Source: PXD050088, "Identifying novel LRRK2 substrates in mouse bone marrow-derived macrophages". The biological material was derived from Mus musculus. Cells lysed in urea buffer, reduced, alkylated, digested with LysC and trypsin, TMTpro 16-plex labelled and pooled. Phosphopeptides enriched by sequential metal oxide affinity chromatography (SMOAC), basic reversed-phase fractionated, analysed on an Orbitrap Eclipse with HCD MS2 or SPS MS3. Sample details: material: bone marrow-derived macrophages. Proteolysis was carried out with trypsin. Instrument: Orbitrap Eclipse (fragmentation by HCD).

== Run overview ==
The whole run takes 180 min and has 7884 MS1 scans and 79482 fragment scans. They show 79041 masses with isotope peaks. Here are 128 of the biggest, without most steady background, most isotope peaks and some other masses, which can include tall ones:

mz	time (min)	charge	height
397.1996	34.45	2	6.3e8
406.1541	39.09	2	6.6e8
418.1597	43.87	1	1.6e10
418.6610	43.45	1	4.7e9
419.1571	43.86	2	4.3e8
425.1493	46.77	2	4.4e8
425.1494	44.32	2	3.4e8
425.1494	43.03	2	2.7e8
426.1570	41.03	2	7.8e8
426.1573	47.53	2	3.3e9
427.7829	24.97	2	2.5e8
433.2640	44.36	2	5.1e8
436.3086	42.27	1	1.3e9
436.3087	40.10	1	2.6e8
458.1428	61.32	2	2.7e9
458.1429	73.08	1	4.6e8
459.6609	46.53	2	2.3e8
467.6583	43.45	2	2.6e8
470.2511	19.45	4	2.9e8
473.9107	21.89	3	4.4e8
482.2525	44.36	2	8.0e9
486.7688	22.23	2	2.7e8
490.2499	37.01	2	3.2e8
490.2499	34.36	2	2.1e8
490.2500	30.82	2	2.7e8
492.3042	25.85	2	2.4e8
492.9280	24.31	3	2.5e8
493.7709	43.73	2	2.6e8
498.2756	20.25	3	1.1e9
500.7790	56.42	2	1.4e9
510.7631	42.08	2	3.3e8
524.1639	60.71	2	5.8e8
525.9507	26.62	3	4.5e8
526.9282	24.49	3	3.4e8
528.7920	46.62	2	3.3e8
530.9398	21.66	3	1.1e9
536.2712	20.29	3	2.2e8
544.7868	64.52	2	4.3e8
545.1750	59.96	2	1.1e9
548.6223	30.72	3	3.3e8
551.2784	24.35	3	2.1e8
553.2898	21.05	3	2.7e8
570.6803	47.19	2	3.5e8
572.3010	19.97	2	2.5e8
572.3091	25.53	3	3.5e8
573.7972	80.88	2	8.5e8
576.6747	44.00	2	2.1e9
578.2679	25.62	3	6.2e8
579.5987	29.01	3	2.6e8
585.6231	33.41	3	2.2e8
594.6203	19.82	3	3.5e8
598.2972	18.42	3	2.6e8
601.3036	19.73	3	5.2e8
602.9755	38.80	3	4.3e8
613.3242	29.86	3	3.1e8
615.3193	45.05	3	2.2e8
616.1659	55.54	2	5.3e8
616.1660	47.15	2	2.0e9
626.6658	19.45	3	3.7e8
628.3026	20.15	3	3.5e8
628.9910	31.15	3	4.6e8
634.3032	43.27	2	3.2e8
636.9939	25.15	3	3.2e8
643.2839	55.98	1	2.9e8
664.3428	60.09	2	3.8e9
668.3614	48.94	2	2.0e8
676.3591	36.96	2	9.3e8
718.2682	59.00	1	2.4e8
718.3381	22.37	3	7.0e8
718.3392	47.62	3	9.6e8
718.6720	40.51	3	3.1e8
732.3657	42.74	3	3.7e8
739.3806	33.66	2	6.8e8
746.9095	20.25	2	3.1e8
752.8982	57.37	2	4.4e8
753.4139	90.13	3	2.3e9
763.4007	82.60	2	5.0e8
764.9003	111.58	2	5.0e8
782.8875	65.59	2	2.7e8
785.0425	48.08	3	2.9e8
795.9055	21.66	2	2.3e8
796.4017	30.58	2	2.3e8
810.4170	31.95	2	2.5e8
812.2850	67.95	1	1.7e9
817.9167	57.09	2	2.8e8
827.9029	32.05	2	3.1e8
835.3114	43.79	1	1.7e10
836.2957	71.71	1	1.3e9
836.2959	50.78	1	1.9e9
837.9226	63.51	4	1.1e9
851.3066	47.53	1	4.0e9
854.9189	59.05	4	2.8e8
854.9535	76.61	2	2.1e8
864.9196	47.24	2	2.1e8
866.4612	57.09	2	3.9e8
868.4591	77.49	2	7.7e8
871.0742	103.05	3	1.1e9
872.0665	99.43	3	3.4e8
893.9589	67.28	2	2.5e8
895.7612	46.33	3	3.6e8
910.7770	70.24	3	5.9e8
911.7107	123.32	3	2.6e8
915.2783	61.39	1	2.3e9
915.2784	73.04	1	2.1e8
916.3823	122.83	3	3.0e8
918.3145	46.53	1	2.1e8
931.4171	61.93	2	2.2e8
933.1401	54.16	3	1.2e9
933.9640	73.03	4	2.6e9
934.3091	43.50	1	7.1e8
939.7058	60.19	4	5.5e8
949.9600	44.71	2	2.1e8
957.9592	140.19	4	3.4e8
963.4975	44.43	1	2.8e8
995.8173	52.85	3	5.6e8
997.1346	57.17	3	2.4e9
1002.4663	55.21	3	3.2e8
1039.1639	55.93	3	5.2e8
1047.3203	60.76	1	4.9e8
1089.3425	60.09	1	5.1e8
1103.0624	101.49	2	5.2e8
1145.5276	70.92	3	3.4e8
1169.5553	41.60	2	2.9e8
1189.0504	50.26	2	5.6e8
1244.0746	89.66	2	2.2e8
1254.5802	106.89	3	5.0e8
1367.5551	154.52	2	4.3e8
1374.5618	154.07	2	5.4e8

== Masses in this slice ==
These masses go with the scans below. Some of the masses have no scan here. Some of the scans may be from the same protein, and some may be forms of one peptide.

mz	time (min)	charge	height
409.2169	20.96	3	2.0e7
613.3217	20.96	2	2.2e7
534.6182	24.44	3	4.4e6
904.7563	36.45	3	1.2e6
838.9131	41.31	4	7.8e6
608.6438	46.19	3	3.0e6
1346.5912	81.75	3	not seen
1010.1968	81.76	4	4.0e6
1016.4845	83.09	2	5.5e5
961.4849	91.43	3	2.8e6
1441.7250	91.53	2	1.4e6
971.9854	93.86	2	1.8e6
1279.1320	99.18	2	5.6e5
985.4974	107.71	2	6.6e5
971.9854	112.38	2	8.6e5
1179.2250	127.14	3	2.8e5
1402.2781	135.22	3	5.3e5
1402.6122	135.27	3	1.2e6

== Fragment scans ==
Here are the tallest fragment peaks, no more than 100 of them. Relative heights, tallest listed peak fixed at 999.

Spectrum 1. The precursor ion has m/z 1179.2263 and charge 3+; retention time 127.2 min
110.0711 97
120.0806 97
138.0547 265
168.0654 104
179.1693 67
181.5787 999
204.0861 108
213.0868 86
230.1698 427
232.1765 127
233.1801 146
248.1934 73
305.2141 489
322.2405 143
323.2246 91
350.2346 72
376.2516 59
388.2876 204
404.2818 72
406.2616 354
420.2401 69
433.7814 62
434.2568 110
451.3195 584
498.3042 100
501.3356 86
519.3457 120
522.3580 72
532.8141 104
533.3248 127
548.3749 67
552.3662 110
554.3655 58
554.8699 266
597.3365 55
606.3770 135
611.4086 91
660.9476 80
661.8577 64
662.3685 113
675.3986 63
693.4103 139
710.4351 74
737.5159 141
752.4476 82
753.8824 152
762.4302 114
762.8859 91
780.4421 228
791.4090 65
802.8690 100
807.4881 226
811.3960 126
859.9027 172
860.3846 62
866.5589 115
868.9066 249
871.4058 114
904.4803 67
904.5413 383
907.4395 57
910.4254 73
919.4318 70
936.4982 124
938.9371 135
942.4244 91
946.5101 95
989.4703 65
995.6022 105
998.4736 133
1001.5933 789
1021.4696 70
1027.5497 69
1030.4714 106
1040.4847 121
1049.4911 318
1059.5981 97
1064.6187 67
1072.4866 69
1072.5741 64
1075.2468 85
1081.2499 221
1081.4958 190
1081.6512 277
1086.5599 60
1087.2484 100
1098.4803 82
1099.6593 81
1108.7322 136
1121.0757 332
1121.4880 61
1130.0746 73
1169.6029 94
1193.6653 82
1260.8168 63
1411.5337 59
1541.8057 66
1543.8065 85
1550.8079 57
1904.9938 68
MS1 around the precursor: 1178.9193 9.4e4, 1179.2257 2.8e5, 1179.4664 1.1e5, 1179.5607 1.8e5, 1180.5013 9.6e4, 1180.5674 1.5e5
Assigned peaks: {"y(1)": 451.3195, "y(2)": 552.3662, "y(4)": 710.4351, "y(5)": 807.4881, "y(6)": 904.5413, "y(7)": 1001.5933, "b(1)": 406.2616, "b(2)": 519.3457, "b(3)": 606.3770, "b(4)": 693.4103, "b(5)": 780.4421, "y(16)-H3PO4(2+)": 936.4982, "b(2)-H2O": 501.3356, "b(4)-H2O": 675.3986, "b(5)-H2O": 762.4302, "b(7)-H3PO4": 946.5101, "b(8)-H3PO4": 1059.5981, "a(5)": 752.4476, "Imm-F": 120.0806, "tag ion": 305.2141}
Leading candidate: [+304.2071]-TISSSPS[+79.9663]IES[+79.9663]LPGGREFTGS[+79.9663]PPPSATK[+304.2071] [75%] / [+304.2071]-TISSSPS[+79.9663]IES[+79.9663]LPGGREFT[+79.9663]GSPPPSATK[+304.2071] [15%] / anything else [10%]

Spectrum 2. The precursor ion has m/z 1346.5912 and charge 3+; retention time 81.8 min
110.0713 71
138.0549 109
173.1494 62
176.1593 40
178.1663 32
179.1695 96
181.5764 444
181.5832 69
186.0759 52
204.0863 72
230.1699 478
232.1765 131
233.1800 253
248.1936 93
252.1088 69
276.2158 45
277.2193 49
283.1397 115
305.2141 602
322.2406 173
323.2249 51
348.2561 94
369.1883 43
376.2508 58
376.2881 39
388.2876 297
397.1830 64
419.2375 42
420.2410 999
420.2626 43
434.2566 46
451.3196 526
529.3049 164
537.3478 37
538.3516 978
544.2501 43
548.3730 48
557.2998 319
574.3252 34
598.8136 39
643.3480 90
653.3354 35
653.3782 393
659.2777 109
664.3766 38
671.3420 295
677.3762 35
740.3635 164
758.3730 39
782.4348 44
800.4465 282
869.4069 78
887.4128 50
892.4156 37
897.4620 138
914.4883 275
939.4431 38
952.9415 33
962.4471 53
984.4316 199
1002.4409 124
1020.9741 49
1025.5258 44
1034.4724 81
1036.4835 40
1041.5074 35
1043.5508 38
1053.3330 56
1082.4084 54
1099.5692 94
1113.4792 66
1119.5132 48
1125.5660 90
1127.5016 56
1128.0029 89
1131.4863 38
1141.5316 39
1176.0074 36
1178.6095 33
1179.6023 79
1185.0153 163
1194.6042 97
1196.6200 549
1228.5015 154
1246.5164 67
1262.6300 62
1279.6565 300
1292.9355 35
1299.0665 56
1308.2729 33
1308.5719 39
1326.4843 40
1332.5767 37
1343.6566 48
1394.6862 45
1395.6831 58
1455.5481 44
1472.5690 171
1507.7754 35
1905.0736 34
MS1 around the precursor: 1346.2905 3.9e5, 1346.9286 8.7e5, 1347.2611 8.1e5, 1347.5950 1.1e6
Assigned peaks: {"y(1)": 451.3196, "y(2)": 538.3516, "y(3)": 653.3782, "y(4)": 800.4465, "y(5)": 914.4883, "y(7)": 1099.5692, "y(8)": 1196.6200, "y(8)(2+)": 598.8136, "y(9)": 1343.6566, "b(1)": 420.2410, "b(2)": 557.2998, "b(3)": 671.3420, "b(6)": 1082.4084, "b(8)": 1326.4843, "y(4)-H2O": 782.4348, "y(5)-NH3": 897.4620, "y(6)-NH3": 1025.5258, "y(8)-H2O": 1178.6095, "y(8)-NH3": 1179.6023, "y(9)-CH4SO": 1279.6565, "y(10)-CH4SO": 1394.6862, "y(11)-CH4SO": 1507.7754, "y(13)-H2O(2+)": 892.4156, "b(3)-H2O": 653.3354, "b(4)-H3PO4": 740.3635, "b(5)-H3PO4": 869.4069, "b(6)-H3PO4": 984.4316, "b(7)-H3PO4": 1113.4792, "b(8)-H3PO4": 1228.5015, "b(10)-H3PO4": 1472.5690, "b(11)-H3PO4(2+)": 952.9415, "b(12)-H3PO4(2+)": 1034.4724, "b(14)-H3PO4(2+)": 1127.5016, "b(15)-H3PO4(2+)": 1185.0153, "b(17)-H3PO4(2+)": 1299.0665, "a(2)": 529.3049, "a(3)": 643.3480, "HN internal": 252.1088, "PGQ internal": 283.1397, "PGQN internal": 397.1830, "PGQNF internal": 544.2501, "PGQNFD internal": 659.2777, "EDK[+304.2071] internal": 677.3762, "Imm-H": 110.0713, "tag ion": 305.2141, "b(14)-H3PO4(2+) isotope": 1128.0029, "y(10)-CH4SO isotope": 1395.6831}
Leading candidate: [+304.2071]-DHNS[+79.9663]EDEDEDK[+304.2071]YADDIDM[+15.9949]PGQNFDSK[+304.2071] [99%]

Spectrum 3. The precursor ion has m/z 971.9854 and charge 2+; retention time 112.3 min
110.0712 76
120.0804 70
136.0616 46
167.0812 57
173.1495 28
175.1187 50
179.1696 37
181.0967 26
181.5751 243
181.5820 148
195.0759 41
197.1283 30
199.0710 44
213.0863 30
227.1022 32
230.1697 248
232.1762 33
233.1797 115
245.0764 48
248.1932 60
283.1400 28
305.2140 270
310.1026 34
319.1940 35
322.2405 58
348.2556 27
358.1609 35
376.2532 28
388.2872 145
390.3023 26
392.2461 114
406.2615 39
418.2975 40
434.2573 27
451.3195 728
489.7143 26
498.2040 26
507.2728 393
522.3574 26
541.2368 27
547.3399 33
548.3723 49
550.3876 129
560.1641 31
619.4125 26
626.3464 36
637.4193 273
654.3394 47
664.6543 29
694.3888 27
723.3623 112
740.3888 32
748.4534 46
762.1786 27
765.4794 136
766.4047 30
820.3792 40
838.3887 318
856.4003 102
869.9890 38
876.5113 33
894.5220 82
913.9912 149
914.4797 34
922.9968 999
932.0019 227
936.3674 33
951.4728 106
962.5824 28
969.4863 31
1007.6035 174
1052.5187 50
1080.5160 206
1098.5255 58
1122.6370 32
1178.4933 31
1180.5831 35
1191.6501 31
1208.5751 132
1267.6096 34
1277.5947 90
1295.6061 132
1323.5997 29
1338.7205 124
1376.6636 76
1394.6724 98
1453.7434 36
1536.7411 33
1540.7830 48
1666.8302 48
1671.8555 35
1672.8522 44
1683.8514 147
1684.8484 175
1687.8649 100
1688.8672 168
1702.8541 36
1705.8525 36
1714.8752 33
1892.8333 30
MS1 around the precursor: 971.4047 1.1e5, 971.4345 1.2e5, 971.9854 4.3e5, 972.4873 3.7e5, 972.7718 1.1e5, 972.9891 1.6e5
Assigned peaks: {"y(1)": 451.3195, "y(2)": 550.3876, "y(3)": 637.4193, "y(4)": 765.4794, "y(5)": 894.5220, "y(6)": 1007.6035, "y(7)": 1122.6370, "b(1)": 392.2461, "b(2)": 507.2728, "b(3)": 654.3394, "b(5)": 936.3674, "b(7)": 1178.4933, "y(3)-H2O": 619.4125, "y(4)-NH3": 748.4534, "y(5)-H2O": 876.5113, "y(8)-H3PO4": 1191.6501, "y(9)-H3PO4": 1338.7205, "y(10)-H3PO4": 1453.7434, "b(4)-H3PO4": 723.3623, "b(5)-H3PO4": 838.3887, "b(6)-H3PO4": 951.4728, "b(7)-H3PO4": 1080.5160, "b(8)-H3PO4": 1208.5751, "b(9)-H3PO4": 1295.6061, "b(10)-H3PO4": 1394.6724, "a(3)": 626.3464, "precursor-H3PO4(2+)": 922.9968, "DLE internal": 358.1609, "Imm-F": 120.0804, "tag ion": 305.2140}
Leading candidate: [+304.2071]-SDFS[+79.9663]DLEQSVK[+304.2071] [99%]

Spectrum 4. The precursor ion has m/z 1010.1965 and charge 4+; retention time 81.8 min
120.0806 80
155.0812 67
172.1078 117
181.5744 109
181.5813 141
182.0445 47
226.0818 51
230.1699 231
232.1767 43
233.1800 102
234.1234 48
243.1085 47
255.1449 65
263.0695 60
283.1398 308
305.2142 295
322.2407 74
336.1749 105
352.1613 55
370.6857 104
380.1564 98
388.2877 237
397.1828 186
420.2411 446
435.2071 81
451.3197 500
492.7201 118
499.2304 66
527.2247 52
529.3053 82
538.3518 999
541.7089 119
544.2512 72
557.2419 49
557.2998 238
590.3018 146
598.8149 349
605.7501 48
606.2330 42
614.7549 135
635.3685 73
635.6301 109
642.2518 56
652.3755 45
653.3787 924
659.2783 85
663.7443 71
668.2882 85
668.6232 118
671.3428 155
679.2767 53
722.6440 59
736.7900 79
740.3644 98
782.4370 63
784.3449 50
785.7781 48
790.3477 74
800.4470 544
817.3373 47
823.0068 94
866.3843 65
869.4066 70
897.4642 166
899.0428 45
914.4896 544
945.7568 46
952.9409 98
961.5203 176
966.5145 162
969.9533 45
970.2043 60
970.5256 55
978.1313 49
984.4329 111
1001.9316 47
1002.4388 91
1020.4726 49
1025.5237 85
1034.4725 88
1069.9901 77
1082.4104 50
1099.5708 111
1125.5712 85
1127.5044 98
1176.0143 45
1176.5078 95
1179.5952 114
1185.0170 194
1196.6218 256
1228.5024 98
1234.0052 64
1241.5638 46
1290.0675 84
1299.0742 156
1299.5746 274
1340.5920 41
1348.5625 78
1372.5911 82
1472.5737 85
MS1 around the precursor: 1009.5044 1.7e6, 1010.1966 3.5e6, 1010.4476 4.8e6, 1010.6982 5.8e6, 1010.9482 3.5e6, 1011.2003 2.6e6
Same neutral mass as scan 2, in a different charge state and at about the same time. Recurring here: that scan's y(1), y(2), y(3), y(4), y(5), y(7), y(8) and y(8)(2+).
Assigned peaks: {"y(1)": 451.3197, "y(2)": 538.3518, "y(3)": 653.3787, "y(4)": 800.4470, "y(5)": 914.4896, "y(7)": 1099.5708, "y(8)": 1196.6218, "y(8)(2+)": 598.8149, "b(1)": 420.2411, "b(2)": 557.2998, "b(3)": 671.3428, "b(3)(2+)": 336.1749, "b(6)": 1082.4104, "b(6)(2+)": 541.7089, "b(7)(2+)": 606.2330, "b(8)(2+)": 663.7443, "b(10)(2+)": 785.7781, "b(11)(2+)": 1001.9316, "b(11)(3+)": 668.2882, "b(12)(3+)": 722.6440, "b(15)(2+)": 1234.0052, "b(15)(3+)": 823.0068, "b(17)(3+)": 899.0428, "y(3)-H2O": 635.3685, "y(4)-H2O": 782.4370, "y(5)-NH3": 897.4642, "y(6)-NH3": 1025.5237, "y(8)-NH3": 1179.5952, "y(8)-NH3(2+)": 590.3018, "b(4)-H3PO4": 740.3644, "b(4)-H3PO4(2+)": 370.6857, "b(5)-H3PO4": 869.4066, "b(5)-H3PO4(2+)": 435.2071, "b(6)-H3PO4": 984.4329, "b(6)-H3PO4(2+)": 492.7201, "b(7)-H3PO4(2+)": 557.2419, "b(8)-H3PO4": 1228.5024, "b(8)-H3PO4(2+)": 614.7549, "b(9)-H3PO4(2+)": 679.2767, "b(10)-H3PO4": 1472.5737, "b(10)-H3PO4(2+)": 736.7900, "b(11)-H3PO4(2+)": 952.9409, "b(12)-H3PO4(2+)": 1034.4725, "b(13)-H3PO4(2+)": 1069.9901, "b(14)-H3PO4(2+)": 1127.5044, "b(15)-H3PO4(2+)": 1185.0170, "b(16)-H3PO4(2+)": 1241.5638, "b(17)-H3PO4(2+)": 1299.0742, "b(18)-H3PO4(2+)": 1372.5911, "a(2)": 529.3053, "PG internal": 155.0812, "QN internal": 243.1085, "DM[+15.9949] internal": 263.0695, "PGQ internal": 283.1398, "PGQN internal": 397.1828, "PGQNF internal": 544.2512, "PGQNFD internal": 659.2783, "Imm-F": 120.0806, "tag ion": 305.2142, "b(11)(3+) isotope": 668.6232, "b(11)(2+) isotope": 1002.4388, "b(17)-H3PO4(2+) isotope": 1299.5746}
Leading candidate: [+304.2071]-DHNS[+79.9663]EDEDEDK[+304.2071]YADDIDM[+15.9949]PGQNFDSK[+304.2071] [99%]

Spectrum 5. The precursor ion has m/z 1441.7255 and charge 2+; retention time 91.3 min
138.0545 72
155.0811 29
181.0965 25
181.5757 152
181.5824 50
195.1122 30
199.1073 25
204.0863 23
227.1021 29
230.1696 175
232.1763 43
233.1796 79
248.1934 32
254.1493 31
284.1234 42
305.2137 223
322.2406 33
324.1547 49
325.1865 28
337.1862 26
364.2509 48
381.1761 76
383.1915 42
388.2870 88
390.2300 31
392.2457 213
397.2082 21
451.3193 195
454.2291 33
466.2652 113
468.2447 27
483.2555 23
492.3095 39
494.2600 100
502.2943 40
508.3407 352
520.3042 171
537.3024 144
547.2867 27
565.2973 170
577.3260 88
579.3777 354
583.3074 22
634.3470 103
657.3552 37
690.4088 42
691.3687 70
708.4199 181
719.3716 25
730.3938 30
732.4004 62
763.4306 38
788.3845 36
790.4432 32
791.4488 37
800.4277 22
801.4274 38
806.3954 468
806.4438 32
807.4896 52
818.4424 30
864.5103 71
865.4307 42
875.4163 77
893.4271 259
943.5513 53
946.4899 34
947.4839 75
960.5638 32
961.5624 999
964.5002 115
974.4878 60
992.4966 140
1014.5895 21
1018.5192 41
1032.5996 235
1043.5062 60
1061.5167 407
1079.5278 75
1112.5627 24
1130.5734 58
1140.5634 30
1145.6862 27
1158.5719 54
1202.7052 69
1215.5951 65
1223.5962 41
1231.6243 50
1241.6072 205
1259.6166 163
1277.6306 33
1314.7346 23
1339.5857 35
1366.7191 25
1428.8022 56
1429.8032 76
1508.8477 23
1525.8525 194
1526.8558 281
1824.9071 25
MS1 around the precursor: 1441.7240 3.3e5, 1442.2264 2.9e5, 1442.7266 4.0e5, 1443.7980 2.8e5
Assigned peaks: {"y(1)": 451.3193, "y(2)": 508.3407, "y(3)": 579.3777, "y(4)": 708.4199, "y(5)": 807.4896, "y(6)": 864.5103, "y(7)": 961.5624, "y(8)": 1032.5996, "y(9)": 1145.6862, "y(10)": 1202.7052, "y(12)": 1428.8022, "y(13)": 1525.8525, "y(13)(2+)": 763.4306, "b(1)": 392.2457, "b(2)": 520.3042, "b(3)": 577.3260, "b(4)": 634.3470, "b(5)": 691.3687, "b(6)": 806.3954, "b(7)": 893.4271, "b(8)": 992.4966, "b(9)": 1079.5278, "y(4)-H2O": 690.4088, "y(7)-H2O": 943.5513, "y(8)-H2O": 1014.5895, "b(2)-H2O": 502.2943, "b(6)-H2O": 788.3845, "b(7)-H2O": 875.4163, "b(8)-H2O": 974.4878, "b(9)-H2O": 1061.5167, "b(10)-H2O": 1158.5719, "b(11)-H3PO4": 1259.6166, "b(11)-H2O": 1339.5857, "a(1)": 364.2509, "a(2)": 492.3095, "a(7)": 865.4307, "a(8)": 964.5002, "PG internal": 155.0811, "PP internal": 195.1122, "PE-CO internal": 199.1073, "PE internal": 227.1021, "PGV internal": 254.1493, "PEG internal": 284.1234, "PPE internal": 324.1547, "APGV internal": 325.1865, "PPEG internal": 381.1761, "PGVE internal": 383.1915, "PEGL internal": 397.2082, "PGVEA internal": 454.2291, "PEGLA internal": 468.2447, "PPEGL internal": 494.2600, "PPEGLA internal": 565.2973, "tag ion": 305.2137, "y(12) isotope": 1429.8032, "y(13) isotope": 1526.8558}
Leading candidate: [+304.2071]-SQGGGDSVSPT[+79.9663]PPEGLAPGVEAGK[+304.2071] [75%] / [+304.2071]-SQGGGDSVS[+79.9663]PTPPEGLAPGVEAGK[+304.2071] [25%]

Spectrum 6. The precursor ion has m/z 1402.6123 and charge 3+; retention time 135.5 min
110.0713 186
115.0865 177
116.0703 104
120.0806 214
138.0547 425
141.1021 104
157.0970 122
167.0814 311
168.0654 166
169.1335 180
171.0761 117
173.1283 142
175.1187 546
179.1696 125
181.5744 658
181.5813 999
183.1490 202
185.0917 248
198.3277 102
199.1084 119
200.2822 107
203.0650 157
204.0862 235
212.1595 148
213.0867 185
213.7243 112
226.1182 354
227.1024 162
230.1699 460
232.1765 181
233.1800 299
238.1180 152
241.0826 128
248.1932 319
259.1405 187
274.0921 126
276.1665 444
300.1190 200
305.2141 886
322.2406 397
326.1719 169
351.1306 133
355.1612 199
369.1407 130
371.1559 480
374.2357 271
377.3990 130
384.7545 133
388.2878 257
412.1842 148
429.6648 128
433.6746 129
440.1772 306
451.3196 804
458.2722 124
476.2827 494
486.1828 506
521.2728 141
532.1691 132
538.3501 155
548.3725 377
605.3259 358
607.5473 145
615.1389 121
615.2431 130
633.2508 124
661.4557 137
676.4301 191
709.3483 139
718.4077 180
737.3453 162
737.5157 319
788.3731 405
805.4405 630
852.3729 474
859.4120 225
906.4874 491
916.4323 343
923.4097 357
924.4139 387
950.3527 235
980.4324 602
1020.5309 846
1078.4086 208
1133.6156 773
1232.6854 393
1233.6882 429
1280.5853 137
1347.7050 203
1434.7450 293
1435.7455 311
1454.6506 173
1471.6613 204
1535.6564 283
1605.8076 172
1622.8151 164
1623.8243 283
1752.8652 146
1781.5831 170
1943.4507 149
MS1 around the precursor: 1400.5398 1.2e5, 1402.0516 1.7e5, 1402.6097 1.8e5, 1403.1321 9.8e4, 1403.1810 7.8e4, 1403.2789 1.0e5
Assigned peaks: {"y(1)": 175.1187, "y(2)": 276.1665, "y(4)": 476.2827, "y(5)": 605.3259, "y(6)": 718.4077, "y(7)": 805.4405, "y(8)": 906.4874, "y(9)": 1020.5309, "y(10)": 1133.6156, "y(11)": 1232.6854, "y(12)": 1347.7050, "y(13)": 1434.7450, "y(15)": 1622.8151, "b(5)": 950.3527, "b(7)": 1078.4086, "y(2)-NH3": 259.1405, "y(4)-H2O": 458.2722, "y(15)-NH3": 1605.8076, "b(2)-H3PO4": 521.2728, "b(4)-H3PO4": 737.3453, "b(5)-H3PO4": 852.3729, "b(6)-H3PO4": 923.4097, "b(7)-H3PO4": 980.4324, "b(12)-H3PO4": 1535.6564, "AGP internal": 226.1182, "PQE internal": 355.1612, "PSAD internal": 371.1559, "GPQE internal": 412.1842, "PSADD internal": 486.1828, "PSADDF internal": 633.2508, "Imm-F": 120.0806, "tag ion": 305.2141, "b(6)-H3PO4 isotope": 924.4139, "y(11) isotope": 1233.6882, "y(13) isotope": 1435.7455, "y(15) isotope": 1623.8243}
Leading candidate: [+304.2071]-S[+79.9663]M[+15.9949]SEDAGPQESNPSADDFTSESTSDVLNTSLETVTR at M+1 [65%] / [+304.2071]-SM[+15.9949]S[+79.9663]EDAGPQESNPSADDFTSESTSDVLNTSLETVTR at M+1 [35%]

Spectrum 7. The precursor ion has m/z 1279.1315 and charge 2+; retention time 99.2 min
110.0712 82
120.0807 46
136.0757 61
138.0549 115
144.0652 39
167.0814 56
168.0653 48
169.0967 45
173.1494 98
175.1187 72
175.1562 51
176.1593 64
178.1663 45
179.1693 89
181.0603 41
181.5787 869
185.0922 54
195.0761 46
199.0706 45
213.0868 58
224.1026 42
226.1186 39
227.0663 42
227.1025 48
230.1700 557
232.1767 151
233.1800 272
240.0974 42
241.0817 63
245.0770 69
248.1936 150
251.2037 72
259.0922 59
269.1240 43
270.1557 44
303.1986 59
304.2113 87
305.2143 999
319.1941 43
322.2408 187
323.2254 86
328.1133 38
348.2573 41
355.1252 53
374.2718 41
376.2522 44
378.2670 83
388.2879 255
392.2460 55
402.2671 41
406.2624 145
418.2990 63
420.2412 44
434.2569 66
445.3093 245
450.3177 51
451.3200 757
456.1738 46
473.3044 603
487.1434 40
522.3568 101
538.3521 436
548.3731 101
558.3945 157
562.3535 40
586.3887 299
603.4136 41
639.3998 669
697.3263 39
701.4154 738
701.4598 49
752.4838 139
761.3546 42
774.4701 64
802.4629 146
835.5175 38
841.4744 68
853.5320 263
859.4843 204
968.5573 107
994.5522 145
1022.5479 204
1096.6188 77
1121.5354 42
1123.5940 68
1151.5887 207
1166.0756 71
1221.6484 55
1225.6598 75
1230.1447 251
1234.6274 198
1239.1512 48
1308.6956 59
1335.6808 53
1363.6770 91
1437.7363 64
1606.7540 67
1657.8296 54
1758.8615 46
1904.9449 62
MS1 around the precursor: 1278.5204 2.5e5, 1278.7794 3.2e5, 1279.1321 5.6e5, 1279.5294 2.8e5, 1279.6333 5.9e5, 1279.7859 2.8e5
Assigned peaks: {"y(1)": 451.3200, "y(2)": 538.3521, "y(3)": 639.3998, "y(4)": 752.4838, "y(5)": 853.5320, "y(6)": 968.5573, "y(7)": 1096.6188, "y(8)": 1225.6598, "b(1)": 402.2671, "b(2)": 473.3044, "b(3)": 586.3887, "b(4)": 701.4154, "b(5)": 802.4629, "b(6)": 859.4843, "b(7)": 1022.5479, "b(8)": 1151.5887, "y(5)-H2O": 835.5175, "y(9)-H3PO4": 1308.6956, "y(10)-H3PO4": 1437.7363, "y(12)-H3PO4": 1657.8296, "y(13)-H3PO4": 1758.8615, "b(6)-H2O": 841.4744, "b(9)-H3PO4": 1234.6274, "b(10)-H3PO4": 1363.6770, "b(12)-H3PO4": 1606.7540, "a(1)": 374.2718, "a(2)": 445.3093, "a(3)": 558.3945, "a(5)": 774.4701, "a(7)": 994.5522, "a(8)": 1123.5940, "precursor-H3PO4(2+)": 1230.1447, "Imm-Y": 136.0757, "tag ion": 305.2143}
Leading candidate: [+304.2071]-PALDTGYET[+79.9663]EQDTITSK[+304.2071] [99%]

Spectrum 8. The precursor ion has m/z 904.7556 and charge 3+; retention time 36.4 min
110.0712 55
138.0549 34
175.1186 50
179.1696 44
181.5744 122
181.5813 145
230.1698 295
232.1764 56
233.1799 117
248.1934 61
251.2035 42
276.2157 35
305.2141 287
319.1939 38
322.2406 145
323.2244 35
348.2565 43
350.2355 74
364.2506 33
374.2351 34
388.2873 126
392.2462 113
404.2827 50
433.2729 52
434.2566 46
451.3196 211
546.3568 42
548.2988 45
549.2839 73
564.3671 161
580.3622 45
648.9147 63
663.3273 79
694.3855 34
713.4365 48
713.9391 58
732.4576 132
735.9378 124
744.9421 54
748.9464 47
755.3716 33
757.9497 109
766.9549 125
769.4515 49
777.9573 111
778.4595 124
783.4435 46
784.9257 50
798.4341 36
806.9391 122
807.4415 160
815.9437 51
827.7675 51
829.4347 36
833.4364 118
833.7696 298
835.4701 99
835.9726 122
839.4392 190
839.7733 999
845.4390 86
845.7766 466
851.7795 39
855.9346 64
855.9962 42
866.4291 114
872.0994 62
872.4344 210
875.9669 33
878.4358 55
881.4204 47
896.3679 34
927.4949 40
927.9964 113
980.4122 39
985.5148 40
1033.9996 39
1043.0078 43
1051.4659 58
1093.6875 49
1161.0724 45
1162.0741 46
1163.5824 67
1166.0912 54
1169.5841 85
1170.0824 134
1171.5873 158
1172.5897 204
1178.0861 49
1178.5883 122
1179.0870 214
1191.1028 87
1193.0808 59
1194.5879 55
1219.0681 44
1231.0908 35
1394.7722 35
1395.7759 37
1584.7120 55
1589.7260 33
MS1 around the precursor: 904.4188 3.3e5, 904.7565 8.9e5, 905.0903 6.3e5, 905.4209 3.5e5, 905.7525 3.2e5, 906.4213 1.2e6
Assigned peaks: {"y(1)": 451.3196, "y(2)": 580.3622, "y(5)(2+)": 648.9147, "y(6)(2+)": 713.4365, "y(7)(2+)": 777.9573, "y(8)(2+)": 835.4701, "y(11)(2+)": 1033.9996, "b(1)": 392.2462, "y(7)-NH3(2+)": 769.4515, "y(10)-H3PO4(2+)": 927.4949, "b(3)-H3PO4": 548.2988, "b(4)-H3PO4": 663.3273, "a(1)": 364.2506, "precursor-H3PO4(3+)": 872.0994, "tag ion": 305.2141, "y(6)(2+) isotope": 713.9391, "y(7)(2+) isotope": 778.4595, "y(8)(2+) isotope": 835.9726}
Leading candidate: [+304.2071]-SSS[+79.9663]DS[+79.9663]DDEERK[+304.2071]QEK[+304.2071] [55%] / [+304.2071]-SS[+79.9663]SDS[+79.9663]DDEERK[+304.2071]QEK[+304.2071] [35%]

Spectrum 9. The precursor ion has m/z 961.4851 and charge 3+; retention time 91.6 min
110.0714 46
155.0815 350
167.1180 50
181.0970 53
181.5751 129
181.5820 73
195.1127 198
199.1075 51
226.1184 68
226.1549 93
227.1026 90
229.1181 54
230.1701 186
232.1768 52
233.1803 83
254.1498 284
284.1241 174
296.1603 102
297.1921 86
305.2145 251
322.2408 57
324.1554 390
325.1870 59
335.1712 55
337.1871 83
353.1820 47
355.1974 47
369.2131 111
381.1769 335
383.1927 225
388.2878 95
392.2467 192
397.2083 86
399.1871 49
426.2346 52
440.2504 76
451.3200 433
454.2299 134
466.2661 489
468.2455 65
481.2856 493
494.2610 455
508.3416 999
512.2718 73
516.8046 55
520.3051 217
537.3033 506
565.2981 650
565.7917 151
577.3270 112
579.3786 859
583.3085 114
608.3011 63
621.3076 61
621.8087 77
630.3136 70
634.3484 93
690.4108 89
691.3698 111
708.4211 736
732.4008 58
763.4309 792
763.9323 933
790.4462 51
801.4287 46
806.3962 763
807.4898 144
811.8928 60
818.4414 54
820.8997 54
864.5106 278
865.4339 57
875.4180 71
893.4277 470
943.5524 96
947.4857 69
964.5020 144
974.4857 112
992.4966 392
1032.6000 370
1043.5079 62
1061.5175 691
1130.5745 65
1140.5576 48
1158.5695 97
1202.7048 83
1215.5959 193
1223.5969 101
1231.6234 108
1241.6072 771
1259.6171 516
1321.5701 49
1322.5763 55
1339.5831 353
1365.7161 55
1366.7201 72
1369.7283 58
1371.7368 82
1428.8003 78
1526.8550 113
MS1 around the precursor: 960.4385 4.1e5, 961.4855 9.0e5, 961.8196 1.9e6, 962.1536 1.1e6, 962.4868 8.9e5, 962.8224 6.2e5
Assigned peaks: {"y(1)": 451.3200, "y(2)": 508.3416, "y(3)": 579.3786, "y(4)": 708.4211, "y(5)": 807.4898, "y(6)": 864.5106, "y(7)(2+)": 481.2856, "y(8)": 1032.6000, "y(8)(2+)": 516.8046, "y(10)": 1202.7048, "y(12)": 1428.8003, "y(13)(2+)": 763.4309, "b(1)": 392.2467, "b(2)": 520.3051, "b(3)": 577.3270, "b(4)": 634.3484, "b(5)": 691.3698, "b(6)": 806.3962, "b(7)": 893.4277, "b(8)": 992.4966, "y(4)-H2O": 690.4108, "y(7)-H2O": 943.5524, "b(7)-H2O": 875.4180, "b(8)-H2O": 974.4857, "b(9)-H3PO4": 1061.5175, "b(10)-H3PO4": 1158.5695, "b(11)-H3PO4": 1259.6171, "b(11)-H2O": 1339.5831, "a(7)": 865.4339, "a(8)": 964.5020, "PG internal": 155.0815, "PP-CO internal": 167.1180, "PT-H2O internal": 181.0970, "PP internal": 195.1127, "PT internal": 199.1075, "APG internal": 226.1184, "PE internal": 227.1026, "VE internal": 229.1181, "PGV internal": 254.1498, "PEG internal": 284.1241, "PTP internal": 296.1603, "PPE internal": 324.1554, "APGV internal": 325.1870, "PPEG internal": 381.1769, "PGVE internal": 383.1927, "PEGL internal": 397.2083, "PGVEA internal": 454.2299, "PEGLA internal": 468.2455, "PPEGL internal": 494.2610, "PPEGLA internal": 565.2981, "tag ion": 305.2145, "y(13)(2+) isotope": 763.9323}
Leading candidate: [+304.2071]-SQGGGDSVS[+79.9663]PTPPEGLAPGVEAGK[+304.2071] [98%]

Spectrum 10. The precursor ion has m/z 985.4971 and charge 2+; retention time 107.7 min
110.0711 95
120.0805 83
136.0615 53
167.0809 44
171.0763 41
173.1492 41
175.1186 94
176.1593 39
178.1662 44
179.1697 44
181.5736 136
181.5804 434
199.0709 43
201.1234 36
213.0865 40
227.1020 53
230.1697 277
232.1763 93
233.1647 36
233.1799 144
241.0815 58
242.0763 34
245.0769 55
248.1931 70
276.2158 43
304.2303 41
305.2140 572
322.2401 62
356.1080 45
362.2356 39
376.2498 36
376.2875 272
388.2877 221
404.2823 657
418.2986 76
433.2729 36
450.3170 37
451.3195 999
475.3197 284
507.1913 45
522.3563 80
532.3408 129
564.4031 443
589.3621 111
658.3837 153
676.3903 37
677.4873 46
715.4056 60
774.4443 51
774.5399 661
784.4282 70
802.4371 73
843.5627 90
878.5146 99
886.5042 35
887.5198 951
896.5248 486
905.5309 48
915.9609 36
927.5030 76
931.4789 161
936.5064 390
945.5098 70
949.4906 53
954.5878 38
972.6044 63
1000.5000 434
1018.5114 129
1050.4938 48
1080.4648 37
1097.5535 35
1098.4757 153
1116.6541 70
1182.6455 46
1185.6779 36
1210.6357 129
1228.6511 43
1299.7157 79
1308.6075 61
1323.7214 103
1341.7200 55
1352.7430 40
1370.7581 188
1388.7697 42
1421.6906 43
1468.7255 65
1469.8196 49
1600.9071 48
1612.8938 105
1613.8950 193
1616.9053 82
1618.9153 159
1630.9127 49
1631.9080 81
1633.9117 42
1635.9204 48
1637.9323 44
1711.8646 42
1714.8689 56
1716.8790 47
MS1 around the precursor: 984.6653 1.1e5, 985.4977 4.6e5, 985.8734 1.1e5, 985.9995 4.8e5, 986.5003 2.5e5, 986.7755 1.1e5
Assigned peaks: {"y(1)": 451.3195, "y(2)": 564.4031, "y(3)": 677.4873, "y(4)": 774.5399, "b(1)": 404.2823, "b(2)": 475.3197, "b(3)": 532.3408, "b(4)": 589.3621, "y(5)-H3PO4": 843.5627, "y(6)-H3PO4": 972.6044, "y(8)-H3PO4": 1116.6541, "y(12)-H3PO4": 1468.7255, "b(5)-H3PO4": 658.3837, "b(6)-H3PO4": 715.4056, "b(7)-H3PO4": 802.4371, "b(8)-H3PO4": 931.4789, "b(9)-H3PO4": 1098.4757, "b(11)-H3PO4": 1308.6075, "b(12)-H3PO4": 1421.6906, "a(1)": 376.2875, "precursor-H3PO4(2+)": 936.5064, "tag ion": 305.2140}
Leading candidate: [+304.2071]-VAGGS[+79.9663]GSES[+79.9663]PLLK[+304.2071] [70%] / [+304.2071]-VAGGSGS[+79.9663]ES[+79.9663]PLLK[+304.2071] [25%]

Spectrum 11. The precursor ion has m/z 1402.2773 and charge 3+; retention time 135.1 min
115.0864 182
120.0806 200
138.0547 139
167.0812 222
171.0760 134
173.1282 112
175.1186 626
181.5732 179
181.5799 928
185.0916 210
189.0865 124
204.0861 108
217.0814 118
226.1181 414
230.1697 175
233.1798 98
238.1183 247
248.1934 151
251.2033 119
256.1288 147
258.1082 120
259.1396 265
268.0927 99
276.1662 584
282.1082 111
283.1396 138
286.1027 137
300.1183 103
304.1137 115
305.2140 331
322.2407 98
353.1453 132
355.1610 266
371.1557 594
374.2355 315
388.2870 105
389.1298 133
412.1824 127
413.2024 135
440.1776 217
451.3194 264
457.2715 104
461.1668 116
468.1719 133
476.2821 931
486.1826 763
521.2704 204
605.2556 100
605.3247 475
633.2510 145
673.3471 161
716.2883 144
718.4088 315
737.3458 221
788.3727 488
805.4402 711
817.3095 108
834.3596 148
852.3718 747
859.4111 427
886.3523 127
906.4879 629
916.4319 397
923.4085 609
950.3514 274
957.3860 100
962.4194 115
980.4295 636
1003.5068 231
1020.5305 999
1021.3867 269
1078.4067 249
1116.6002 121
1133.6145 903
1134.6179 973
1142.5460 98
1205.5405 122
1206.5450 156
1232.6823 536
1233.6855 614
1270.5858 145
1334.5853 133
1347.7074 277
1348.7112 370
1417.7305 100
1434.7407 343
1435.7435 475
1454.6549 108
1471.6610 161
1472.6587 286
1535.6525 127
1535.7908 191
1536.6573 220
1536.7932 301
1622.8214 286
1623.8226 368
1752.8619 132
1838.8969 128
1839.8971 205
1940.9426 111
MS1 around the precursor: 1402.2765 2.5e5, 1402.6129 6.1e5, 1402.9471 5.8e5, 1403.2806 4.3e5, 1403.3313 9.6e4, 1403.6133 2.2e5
Assigned peaks: {"y(1)": 175.1186, "y(2)": 276.1662, "y(4)": 476.2821, "y(5)": 605.3247, "y(6)": 718.4088, "y(7)": 805.4402, "y(8)": 906.4879, "y(9)": 1020.5305, "y(10)": 1133.6145, "y(11)": 1232.6823, "y(12)": 1347.7074, "y(13)": 1434.7407, "y(14)": 1535.7908, "y(15)": 1622.8214, "y(17)": 1838.8969, "b(5)": 950.3514, "b(6)": 1021.3867, "b(7)": 1078.4067, "y(2)-NH3": 259.1396, "y(9)-NH3": 1003.5068, "b(2)-H3PO4": 521.2704, "b(4)-H3PO4": 737.3458, "b(4)-H2O": 817.3095, "b(5)-H3PO4": 852.3718, "b(5)-CH4SO": 886.3523, "b(6)-H3PO4": 923.4085, "b(6)-CH4SO": 957.3860, "b(7)-H3PO4": 980.4295, "b(9)-H3PO4": 1205.5405, "b(10)-H3PO4": 1334.5853, "b(12)-H3PO4": 1535.6525, "PS-H2O internal": 167.0812, "TS-H2O internal": 171.0760, "PS internal": 185.0916, "TS internal": 189.0865, "SE internal": 217.0814, "PQ internal": 226.1181, "PSA-H2O internal": 238.1183, "PSA internal": 256.1288, "QE internal": 258.1082, "GPQ internal": 283.1396, "SES-H2O internal": 286.1027, "SES internal": 304.1137, "PQE internal": 355.1610, "PSAD internal": 371.1557, "SADD internal": 389.1298, "GPQE internal": 412.1824, "PSADD internal": 486.1826, "PSADDF internal": 633.2510, "Imm-F": 120.0806, "tag ion": 305.2140, "y(10) isotope": 1134.6179, "b(9)-H3PO4 isotope": 1206.5450, "y(11) isotope": 1233.6855, "y(12) isotope": 1348.7112, "y(13) isotope": 1435.7435, "b(12)-H3PO4 isotope": 1536.6573, "y(14) isotope": 1536.7932, "y(15) isotope": 1623.8226, "y(17) isotope": 1839.8971}
Leading candidate: [+304.2071]-S[+79.9663]M[+15.9949]SEDAGPQESNPSADDFTSESTSDVLNTSLETVTR [55%] / [+304.2071]-SM[+15.9949]S[+79.9663]EDAGPQESNPSADDFTSESTSDVLNTSLETVTR [45%]

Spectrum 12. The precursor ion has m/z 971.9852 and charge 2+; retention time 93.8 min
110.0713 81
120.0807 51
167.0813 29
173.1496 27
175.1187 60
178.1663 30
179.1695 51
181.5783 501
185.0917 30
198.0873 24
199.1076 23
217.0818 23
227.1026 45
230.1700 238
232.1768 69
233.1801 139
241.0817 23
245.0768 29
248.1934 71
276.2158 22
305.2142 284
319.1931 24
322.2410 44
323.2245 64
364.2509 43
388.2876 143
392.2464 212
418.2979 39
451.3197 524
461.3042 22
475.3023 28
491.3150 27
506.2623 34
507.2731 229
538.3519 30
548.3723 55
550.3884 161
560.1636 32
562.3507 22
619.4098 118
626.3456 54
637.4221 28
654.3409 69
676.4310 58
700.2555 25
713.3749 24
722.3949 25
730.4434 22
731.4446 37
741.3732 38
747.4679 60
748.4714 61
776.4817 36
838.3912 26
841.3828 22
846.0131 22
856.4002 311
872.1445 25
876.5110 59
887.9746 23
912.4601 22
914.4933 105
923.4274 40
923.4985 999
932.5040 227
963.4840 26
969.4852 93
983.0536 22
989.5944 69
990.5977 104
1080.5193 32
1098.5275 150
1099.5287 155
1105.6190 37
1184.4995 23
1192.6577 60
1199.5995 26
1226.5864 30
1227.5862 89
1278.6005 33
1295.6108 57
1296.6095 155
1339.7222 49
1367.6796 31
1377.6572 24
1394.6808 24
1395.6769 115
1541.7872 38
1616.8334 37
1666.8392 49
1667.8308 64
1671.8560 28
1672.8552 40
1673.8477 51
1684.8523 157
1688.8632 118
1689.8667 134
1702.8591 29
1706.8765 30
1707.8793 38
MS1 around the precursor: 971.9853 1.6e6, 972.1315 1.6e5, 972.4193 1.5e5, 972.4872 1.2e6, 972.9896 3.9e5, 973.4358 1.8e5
The same precursor as scan 3, but 18 min earlier. A modification may sit on another residue here, which would move the fragments between the two sites. Recurring here: scan 3's b(1), b(2), b(3), y(1) and y(2).
Assigned peaks: {"y(1)": 451.3197, "y(2)": 550.3884, "b(1)": 392.2464, "b(2)": 507.2731, "b(3)": 654.3409, "b(4)": 741.3732, "b(5)": 856.4002, "b(6)": 969.4852, "b(7)": 1098.5275, "b(8)": 1226.5864, "y(3)-H3PO4": 619.4098, "y(4)-H3PO4": 747.4679, "y(5)-H3PO4": 876.5110, "y(6)-H3PO4": 989.5944, "b(5)-H2O": 838.3912, "b(7)-H2O": 1080.5193, "b(9)-H3PO4": 1295.6108, "b(10)-H3PO4": 1394.6808, "a(1)": 364.2509, "a(3)": 626.3456, "a(4)": 713.3749, "Imm-F": 120.0807, "tag ion": 305.2142, "b(7) isotope": 1099.5287}
Leading candidate: [+304.2071]-SDFSDLEQS[+79.9663]VK[+304.2071] [99%]

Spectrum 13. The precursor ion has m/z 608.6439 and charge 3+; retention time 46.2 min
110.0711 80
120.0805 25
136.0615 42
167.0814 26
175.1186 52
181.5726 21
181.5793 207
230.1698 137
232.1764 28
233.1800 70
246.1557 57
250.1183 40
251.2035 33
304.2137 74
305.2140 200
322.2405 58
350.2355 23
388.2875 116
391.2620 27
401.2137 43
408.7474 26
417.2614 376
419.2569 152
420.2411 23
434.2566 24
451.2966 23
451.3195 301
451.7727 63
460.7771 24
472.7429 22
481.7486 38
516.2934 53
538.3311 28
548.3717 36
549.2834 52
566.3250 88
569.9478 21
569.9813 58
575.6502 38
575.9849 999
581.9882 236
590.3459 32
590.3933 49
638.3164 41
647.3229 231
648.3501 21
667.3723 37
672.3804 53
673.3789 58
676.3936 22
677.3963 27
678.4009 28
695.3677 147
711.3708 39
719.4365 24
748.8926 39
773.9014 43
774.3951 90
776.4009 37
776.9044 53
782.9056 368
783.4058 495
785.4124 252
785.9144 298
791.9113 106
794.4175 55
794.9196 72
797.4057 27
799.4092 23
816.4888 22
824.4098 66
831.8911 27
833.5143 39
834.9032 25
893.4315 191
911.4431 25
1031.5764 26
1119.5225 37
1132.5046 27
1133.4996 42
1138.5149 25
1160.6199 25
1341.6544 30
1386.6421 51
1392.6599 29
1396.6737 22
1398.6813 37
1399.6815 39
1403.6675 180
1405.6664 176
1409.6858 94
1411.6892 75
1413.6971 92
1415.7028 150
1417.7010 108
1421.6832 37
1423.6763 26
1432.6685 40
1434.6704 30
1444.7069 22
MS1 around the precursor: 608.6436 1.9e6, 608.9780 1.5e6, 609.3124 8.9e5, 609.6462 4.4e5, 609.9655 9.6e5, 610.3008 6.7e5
Assigned peaks: {"y(1)": 451.3195, "y(2)(2+)": 304.2137, "y(4)": 833.5143, "y(4)(2+)": 417.2614, "y(8)": 1405.6664, "b(1)": 419.2569, "b(2)": 566.3250, "b(3)": 695.3677, "b(4)": 824.4098, "y(2)-NH3": 590.3933, "y(3)-NH3": 719.4365, "y(4)-NH3": 816.4888, "y(4)-NH3(2+)": 408.7474, "y(5)-H3PO4(2+)": 451.7727, "y(6)-H3PO4": 1031.5764, "y(6)-H3PO4(2+)": 516.2934, "y(7)-H3PO4": 1160.6199, "b(5)-H3PO4": 893.4315, "b(7)-H3PO4": 1119.5225, "b(8)-H3PO4(2+)": 638.3164, "a(1)": 391.2620, "a(2)": 538.3311, "a(3)": 667.3723, "precursor-H3PO4(3+)": 575.9849, "Imm-F": 120.0805, "tag ion": 305.2140}
Leading candidate: [+304.2071]-NFEES[+79.9663]PERK[+304.2071] [99%]

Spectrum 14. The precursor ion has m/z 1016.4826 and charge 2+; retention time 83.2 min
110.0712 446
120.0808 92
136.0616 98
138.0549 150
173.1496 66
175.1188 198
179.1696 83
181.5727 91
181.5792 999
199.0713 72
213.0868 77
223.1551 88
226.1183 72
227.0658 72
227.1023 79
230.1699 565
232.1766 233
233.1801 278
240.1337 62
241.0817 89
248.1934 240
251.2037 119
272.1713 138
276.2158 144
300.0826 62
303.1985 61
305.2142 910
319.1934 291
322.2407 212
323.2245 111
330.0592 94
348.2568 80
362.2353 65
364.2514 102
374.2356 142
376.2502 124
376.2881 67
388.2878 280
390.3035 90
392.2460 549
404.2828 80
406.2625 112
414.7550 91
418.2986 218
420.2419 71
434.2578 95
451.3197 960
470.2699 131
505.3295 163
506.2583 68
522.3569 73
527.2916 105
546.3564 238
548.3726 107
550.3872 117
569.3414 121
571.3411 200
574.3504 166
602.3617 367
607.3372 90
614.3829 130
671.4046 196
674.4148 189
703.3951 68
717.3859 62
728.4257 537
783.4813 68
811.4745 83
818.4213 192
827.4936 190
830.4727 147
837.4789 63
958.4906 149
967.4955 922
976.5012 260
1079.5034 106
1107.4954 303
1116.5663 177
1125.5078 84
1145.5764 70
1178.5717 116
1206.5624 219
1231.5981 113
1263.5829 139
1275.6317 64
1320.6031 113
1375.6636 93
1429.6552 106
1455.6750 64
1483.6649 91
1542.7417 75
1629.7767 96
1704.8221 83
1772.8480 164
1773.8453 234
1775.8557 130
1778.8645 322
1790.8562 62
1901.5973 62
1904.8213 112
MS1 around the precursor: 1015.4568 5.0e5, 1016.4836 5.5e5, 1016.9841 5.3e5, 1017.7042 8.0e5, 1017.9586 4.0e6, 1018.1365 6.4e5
Assigned peaks: {"y(1)": 451.3197, "y(2)": 614.3829, "y(3)": 671.4046, "y(4)": 728.4257, "y(5)": 827.4936, "y(7)": 1116.5663, "y(8)": 1231.5981, "b(1)": 392.2460, "b(2)": 505.3295, "y(10)-H3PO4": 1429.6552, "y(11)-H3PO4": 1542.7417, "b(3)-H3PO4": 574.3504, "b(4)-H3PO4": 703.3951, "b(5)-H3PO4": 818.4213, "b(7)-H3PO4": 1107.4954, "b(8)-H3PO4": 1206.5624, "b(9)-H3PO4": 1263.5829, "b(10)-H3PO4": 1320.6031, "b(11)-H3PO4": 1483.6649, "a(1)": 364.2514, "precursor-H3PO4(2+)": 967.4955, "tag ion": 305.2142}
Leading candidate: [+304.2071]-SLS[+79.9663]EDC[+57.0215]EVGGYK[+304.2071] [99%]

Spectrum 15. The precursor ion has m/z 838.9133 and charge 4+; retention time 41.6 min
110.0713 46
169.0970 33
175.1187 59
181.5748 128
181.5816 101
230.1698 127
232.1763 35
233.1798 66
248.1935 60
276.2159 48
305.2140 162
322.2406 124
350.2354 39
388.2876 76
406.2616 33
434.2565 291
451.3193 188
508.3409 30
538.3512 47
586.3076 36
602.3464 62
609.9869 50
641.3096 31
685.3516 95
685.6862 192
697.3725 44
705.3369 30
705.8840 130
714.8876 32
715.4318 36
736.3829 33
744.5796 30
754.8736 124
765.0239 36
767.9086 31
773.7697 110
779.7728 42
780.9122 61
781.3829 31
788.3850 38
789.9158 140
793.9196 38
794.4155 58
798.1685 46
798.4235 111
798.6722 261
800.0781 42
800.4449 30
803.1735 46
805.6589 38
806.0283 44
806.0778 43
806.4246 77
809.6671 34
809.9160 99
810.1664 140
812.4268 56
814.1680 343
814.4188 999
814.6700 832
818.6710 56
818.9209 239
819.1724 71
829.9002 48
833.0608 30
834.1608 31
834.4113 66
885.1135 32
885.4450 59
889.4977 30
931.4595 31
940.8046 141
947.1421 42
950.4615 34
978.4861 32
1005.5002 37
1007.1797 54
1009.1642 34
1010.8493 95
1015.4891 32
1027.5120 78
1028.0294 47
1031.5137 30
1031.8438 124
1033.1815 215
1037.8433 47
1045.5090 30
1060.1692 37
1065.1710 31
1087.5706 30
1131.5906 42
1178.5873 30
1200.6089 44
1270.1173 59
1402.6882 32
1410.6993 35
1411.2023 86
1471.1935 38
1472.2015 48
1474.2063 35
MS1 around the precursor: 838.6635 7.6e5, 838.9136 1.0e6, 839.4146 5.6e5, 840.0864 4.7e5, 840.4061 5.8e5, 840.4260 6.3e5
Assigned peaks: none made
Leading candidate: no reliable match

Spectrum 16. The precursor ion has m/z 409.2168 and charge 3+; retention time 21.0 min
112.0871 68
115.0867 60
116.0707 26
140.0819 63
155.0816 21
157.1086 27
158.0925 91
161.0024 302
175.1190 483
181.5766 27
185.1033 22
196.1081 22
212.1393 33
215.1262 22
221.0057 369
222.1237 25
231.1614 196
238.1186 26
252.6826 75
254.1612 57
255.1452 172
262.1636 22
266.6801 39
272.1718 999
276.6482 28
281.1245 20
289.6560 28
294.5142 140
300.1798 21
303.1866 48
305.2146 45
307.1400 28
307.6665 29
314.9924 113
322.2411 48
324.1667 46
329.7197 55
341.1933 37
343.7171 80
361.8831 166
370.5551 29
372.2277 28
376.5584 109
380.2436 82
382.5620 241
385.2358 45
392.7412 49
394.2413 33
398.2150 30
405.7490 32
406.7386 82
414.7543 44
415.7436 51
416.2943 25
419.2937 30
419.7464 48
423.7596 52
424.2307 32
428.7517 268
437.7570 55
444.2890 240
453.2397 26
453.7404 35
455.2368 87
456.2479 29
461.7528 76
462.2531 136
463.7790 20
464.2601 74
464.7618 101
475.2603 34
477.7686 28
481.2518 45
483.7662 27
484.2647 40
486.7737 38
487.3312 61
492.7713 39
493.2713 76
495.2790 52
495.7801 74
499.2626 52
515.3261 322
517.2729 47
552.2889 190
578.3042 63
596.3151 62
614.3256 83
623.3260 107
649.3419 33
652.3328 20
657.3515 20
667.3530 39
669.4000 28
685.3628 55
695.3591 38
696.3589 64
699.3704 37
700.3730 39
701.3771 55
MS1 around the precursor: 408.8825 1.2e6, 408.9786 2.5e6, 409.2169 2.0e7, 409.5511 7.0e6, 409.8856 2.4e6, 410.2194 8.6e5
Assigned peaks: {"y(1)": 175.1190, "y(2)": 272.1718, "b(1)(2+)": 231.1614, "b(2)(2+)": 266.6801, "b(4)(2+)": 343.7171, "b(5)(2+)": 394.2413, "y(1)-H2O": 157.1086, "y(1)-NH3": 158.0925, "y(2)-H2O": 254.1612, "y(2)-NH3": 255.1452, "y(3)-H3PO4": 341.1933, "y(5)-H3PO4": 499.2626, "y(6)-H3PO4": 596.3151, "y(7)-H3PO4": 667.3530, "b(2)-NH3": 515.3261, "b(4)-NH3": 669.4000, "b(5)-H2O(2+)": 385.2358, "b(6)-H3PO4(2+)": 428.7517, "precursor-H3PO4(3+)": 376.5584, "Imm-R-NH3": 112.0871, "tag ion": 305.2146}
Leading candidate: [+304.2071]-RAPGTS[+79.9663]PR [95%]

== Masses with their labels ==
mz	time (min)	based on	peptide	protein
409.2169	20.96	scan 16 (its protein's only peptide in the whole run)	[+304.2071]-RAPGTS[+79.9663]PR	Mllt1 (rests on one peptide)
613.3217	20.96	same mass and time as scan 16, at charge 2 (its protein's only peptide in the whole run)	[+304.2071]-RAPGTS[+79.9663]PR	Mllt1 (rests on one peptide)
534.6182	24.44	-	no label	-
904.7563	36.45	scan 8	[+304.2071]-SSS[+79.9663]DS[+79.9663]DDEERK[+304.2071]QEK[+304.2071] (site uncertain)	Slu7
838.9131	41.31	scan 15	no label	-
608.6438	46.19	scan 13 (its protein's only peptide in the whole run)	[+304.2071]-NFEES[+79.9663]PERK[+304.2071]	Lin54 (rests on one peptide)
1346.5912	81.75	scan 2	[+304.2071]-DHNS[+79.9663]EDEDEDK[+304.2071]YADDIDM[+15.9949]PGQNFDSK[+304.2071]	Slu7
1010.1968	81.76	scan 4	[+304.2071]-DHNS[+79.9663]EDEDEDK[+304.2071]YADDIDM[+15.9949]PGQNFDSK[+304.2071]	Slu7
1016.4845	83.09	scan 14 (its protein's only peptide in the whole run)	[+304.2071]-SLS[+79.9663]EDC[+57.0215]EVGGYK[+304.2071]	Cyp4v2 (rests on one peptide)
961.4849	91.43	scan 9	[+304.2071]-SQGGGDSVS[+79.9663]PTPPEGLAPGVEAGK[+304.2071]	Abr
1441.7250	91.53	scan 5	[+304.2071]-SQGGGDSVSPT[+79.9663]PPEGLAPGVEAGK[+304.2071] (site uncertain)	Abr
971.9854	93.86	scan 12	[+304.2071]-SDFSDLEQS[+79.9663]VK[+304.2071]	Sema4d
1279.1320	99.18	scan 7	[+304.2071]-PALDTGYET[+79.9663]EQDTITSK[+304.2071]	Sema4d
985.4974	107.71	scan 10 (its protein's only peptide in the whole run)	[+304.2071]-VAGGS[+79.9663]GSES[+79.9663]PLLK[+304.2071] (site uncertain)	Ptdss2 (rests on one peptide)
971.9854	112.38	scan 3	[+304.2071]-SDFS[+79.9663]DLEQSVK[+304.2071]	Sema4d
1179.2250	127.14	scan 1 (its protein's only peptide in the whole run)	[+304.2071]-TISSSPS[+79.9663]IES[+79.9663]LPGGREFTGS[+79.9663]PPPSATK[+304.2071] (site uncertain)	Tbc1d5 (rests on one peptide)
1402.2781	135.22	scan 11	[+304.2071]-S[+79.9663]M[+15.9949]SEDAGPQESNPSADDFTSESTSDVLNTSLETVTR (site uncertain)	Avl9
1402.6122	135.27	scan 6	[+304.2071]-S[+79.9663]M[+15.9949]SEDAGPQESNPSADDFTSESTSDVLNTSLETVTR at M+1 (site uncertain)	Avl9

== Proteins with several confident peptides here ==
- Scans 2, 4 and 8: 2 peptides of Pre-mRNA-splicing factor SLU7 (Slu7, Q8BHJ9). These scans cover residues 232-257 and 510-523 of its 585 residues.
- Scans 3, 7 and 12: 2 peptides of Semaphorin-4D (Sema4d, O09126). These scans cover residues 779-789 and 808-824 of its 861 residues.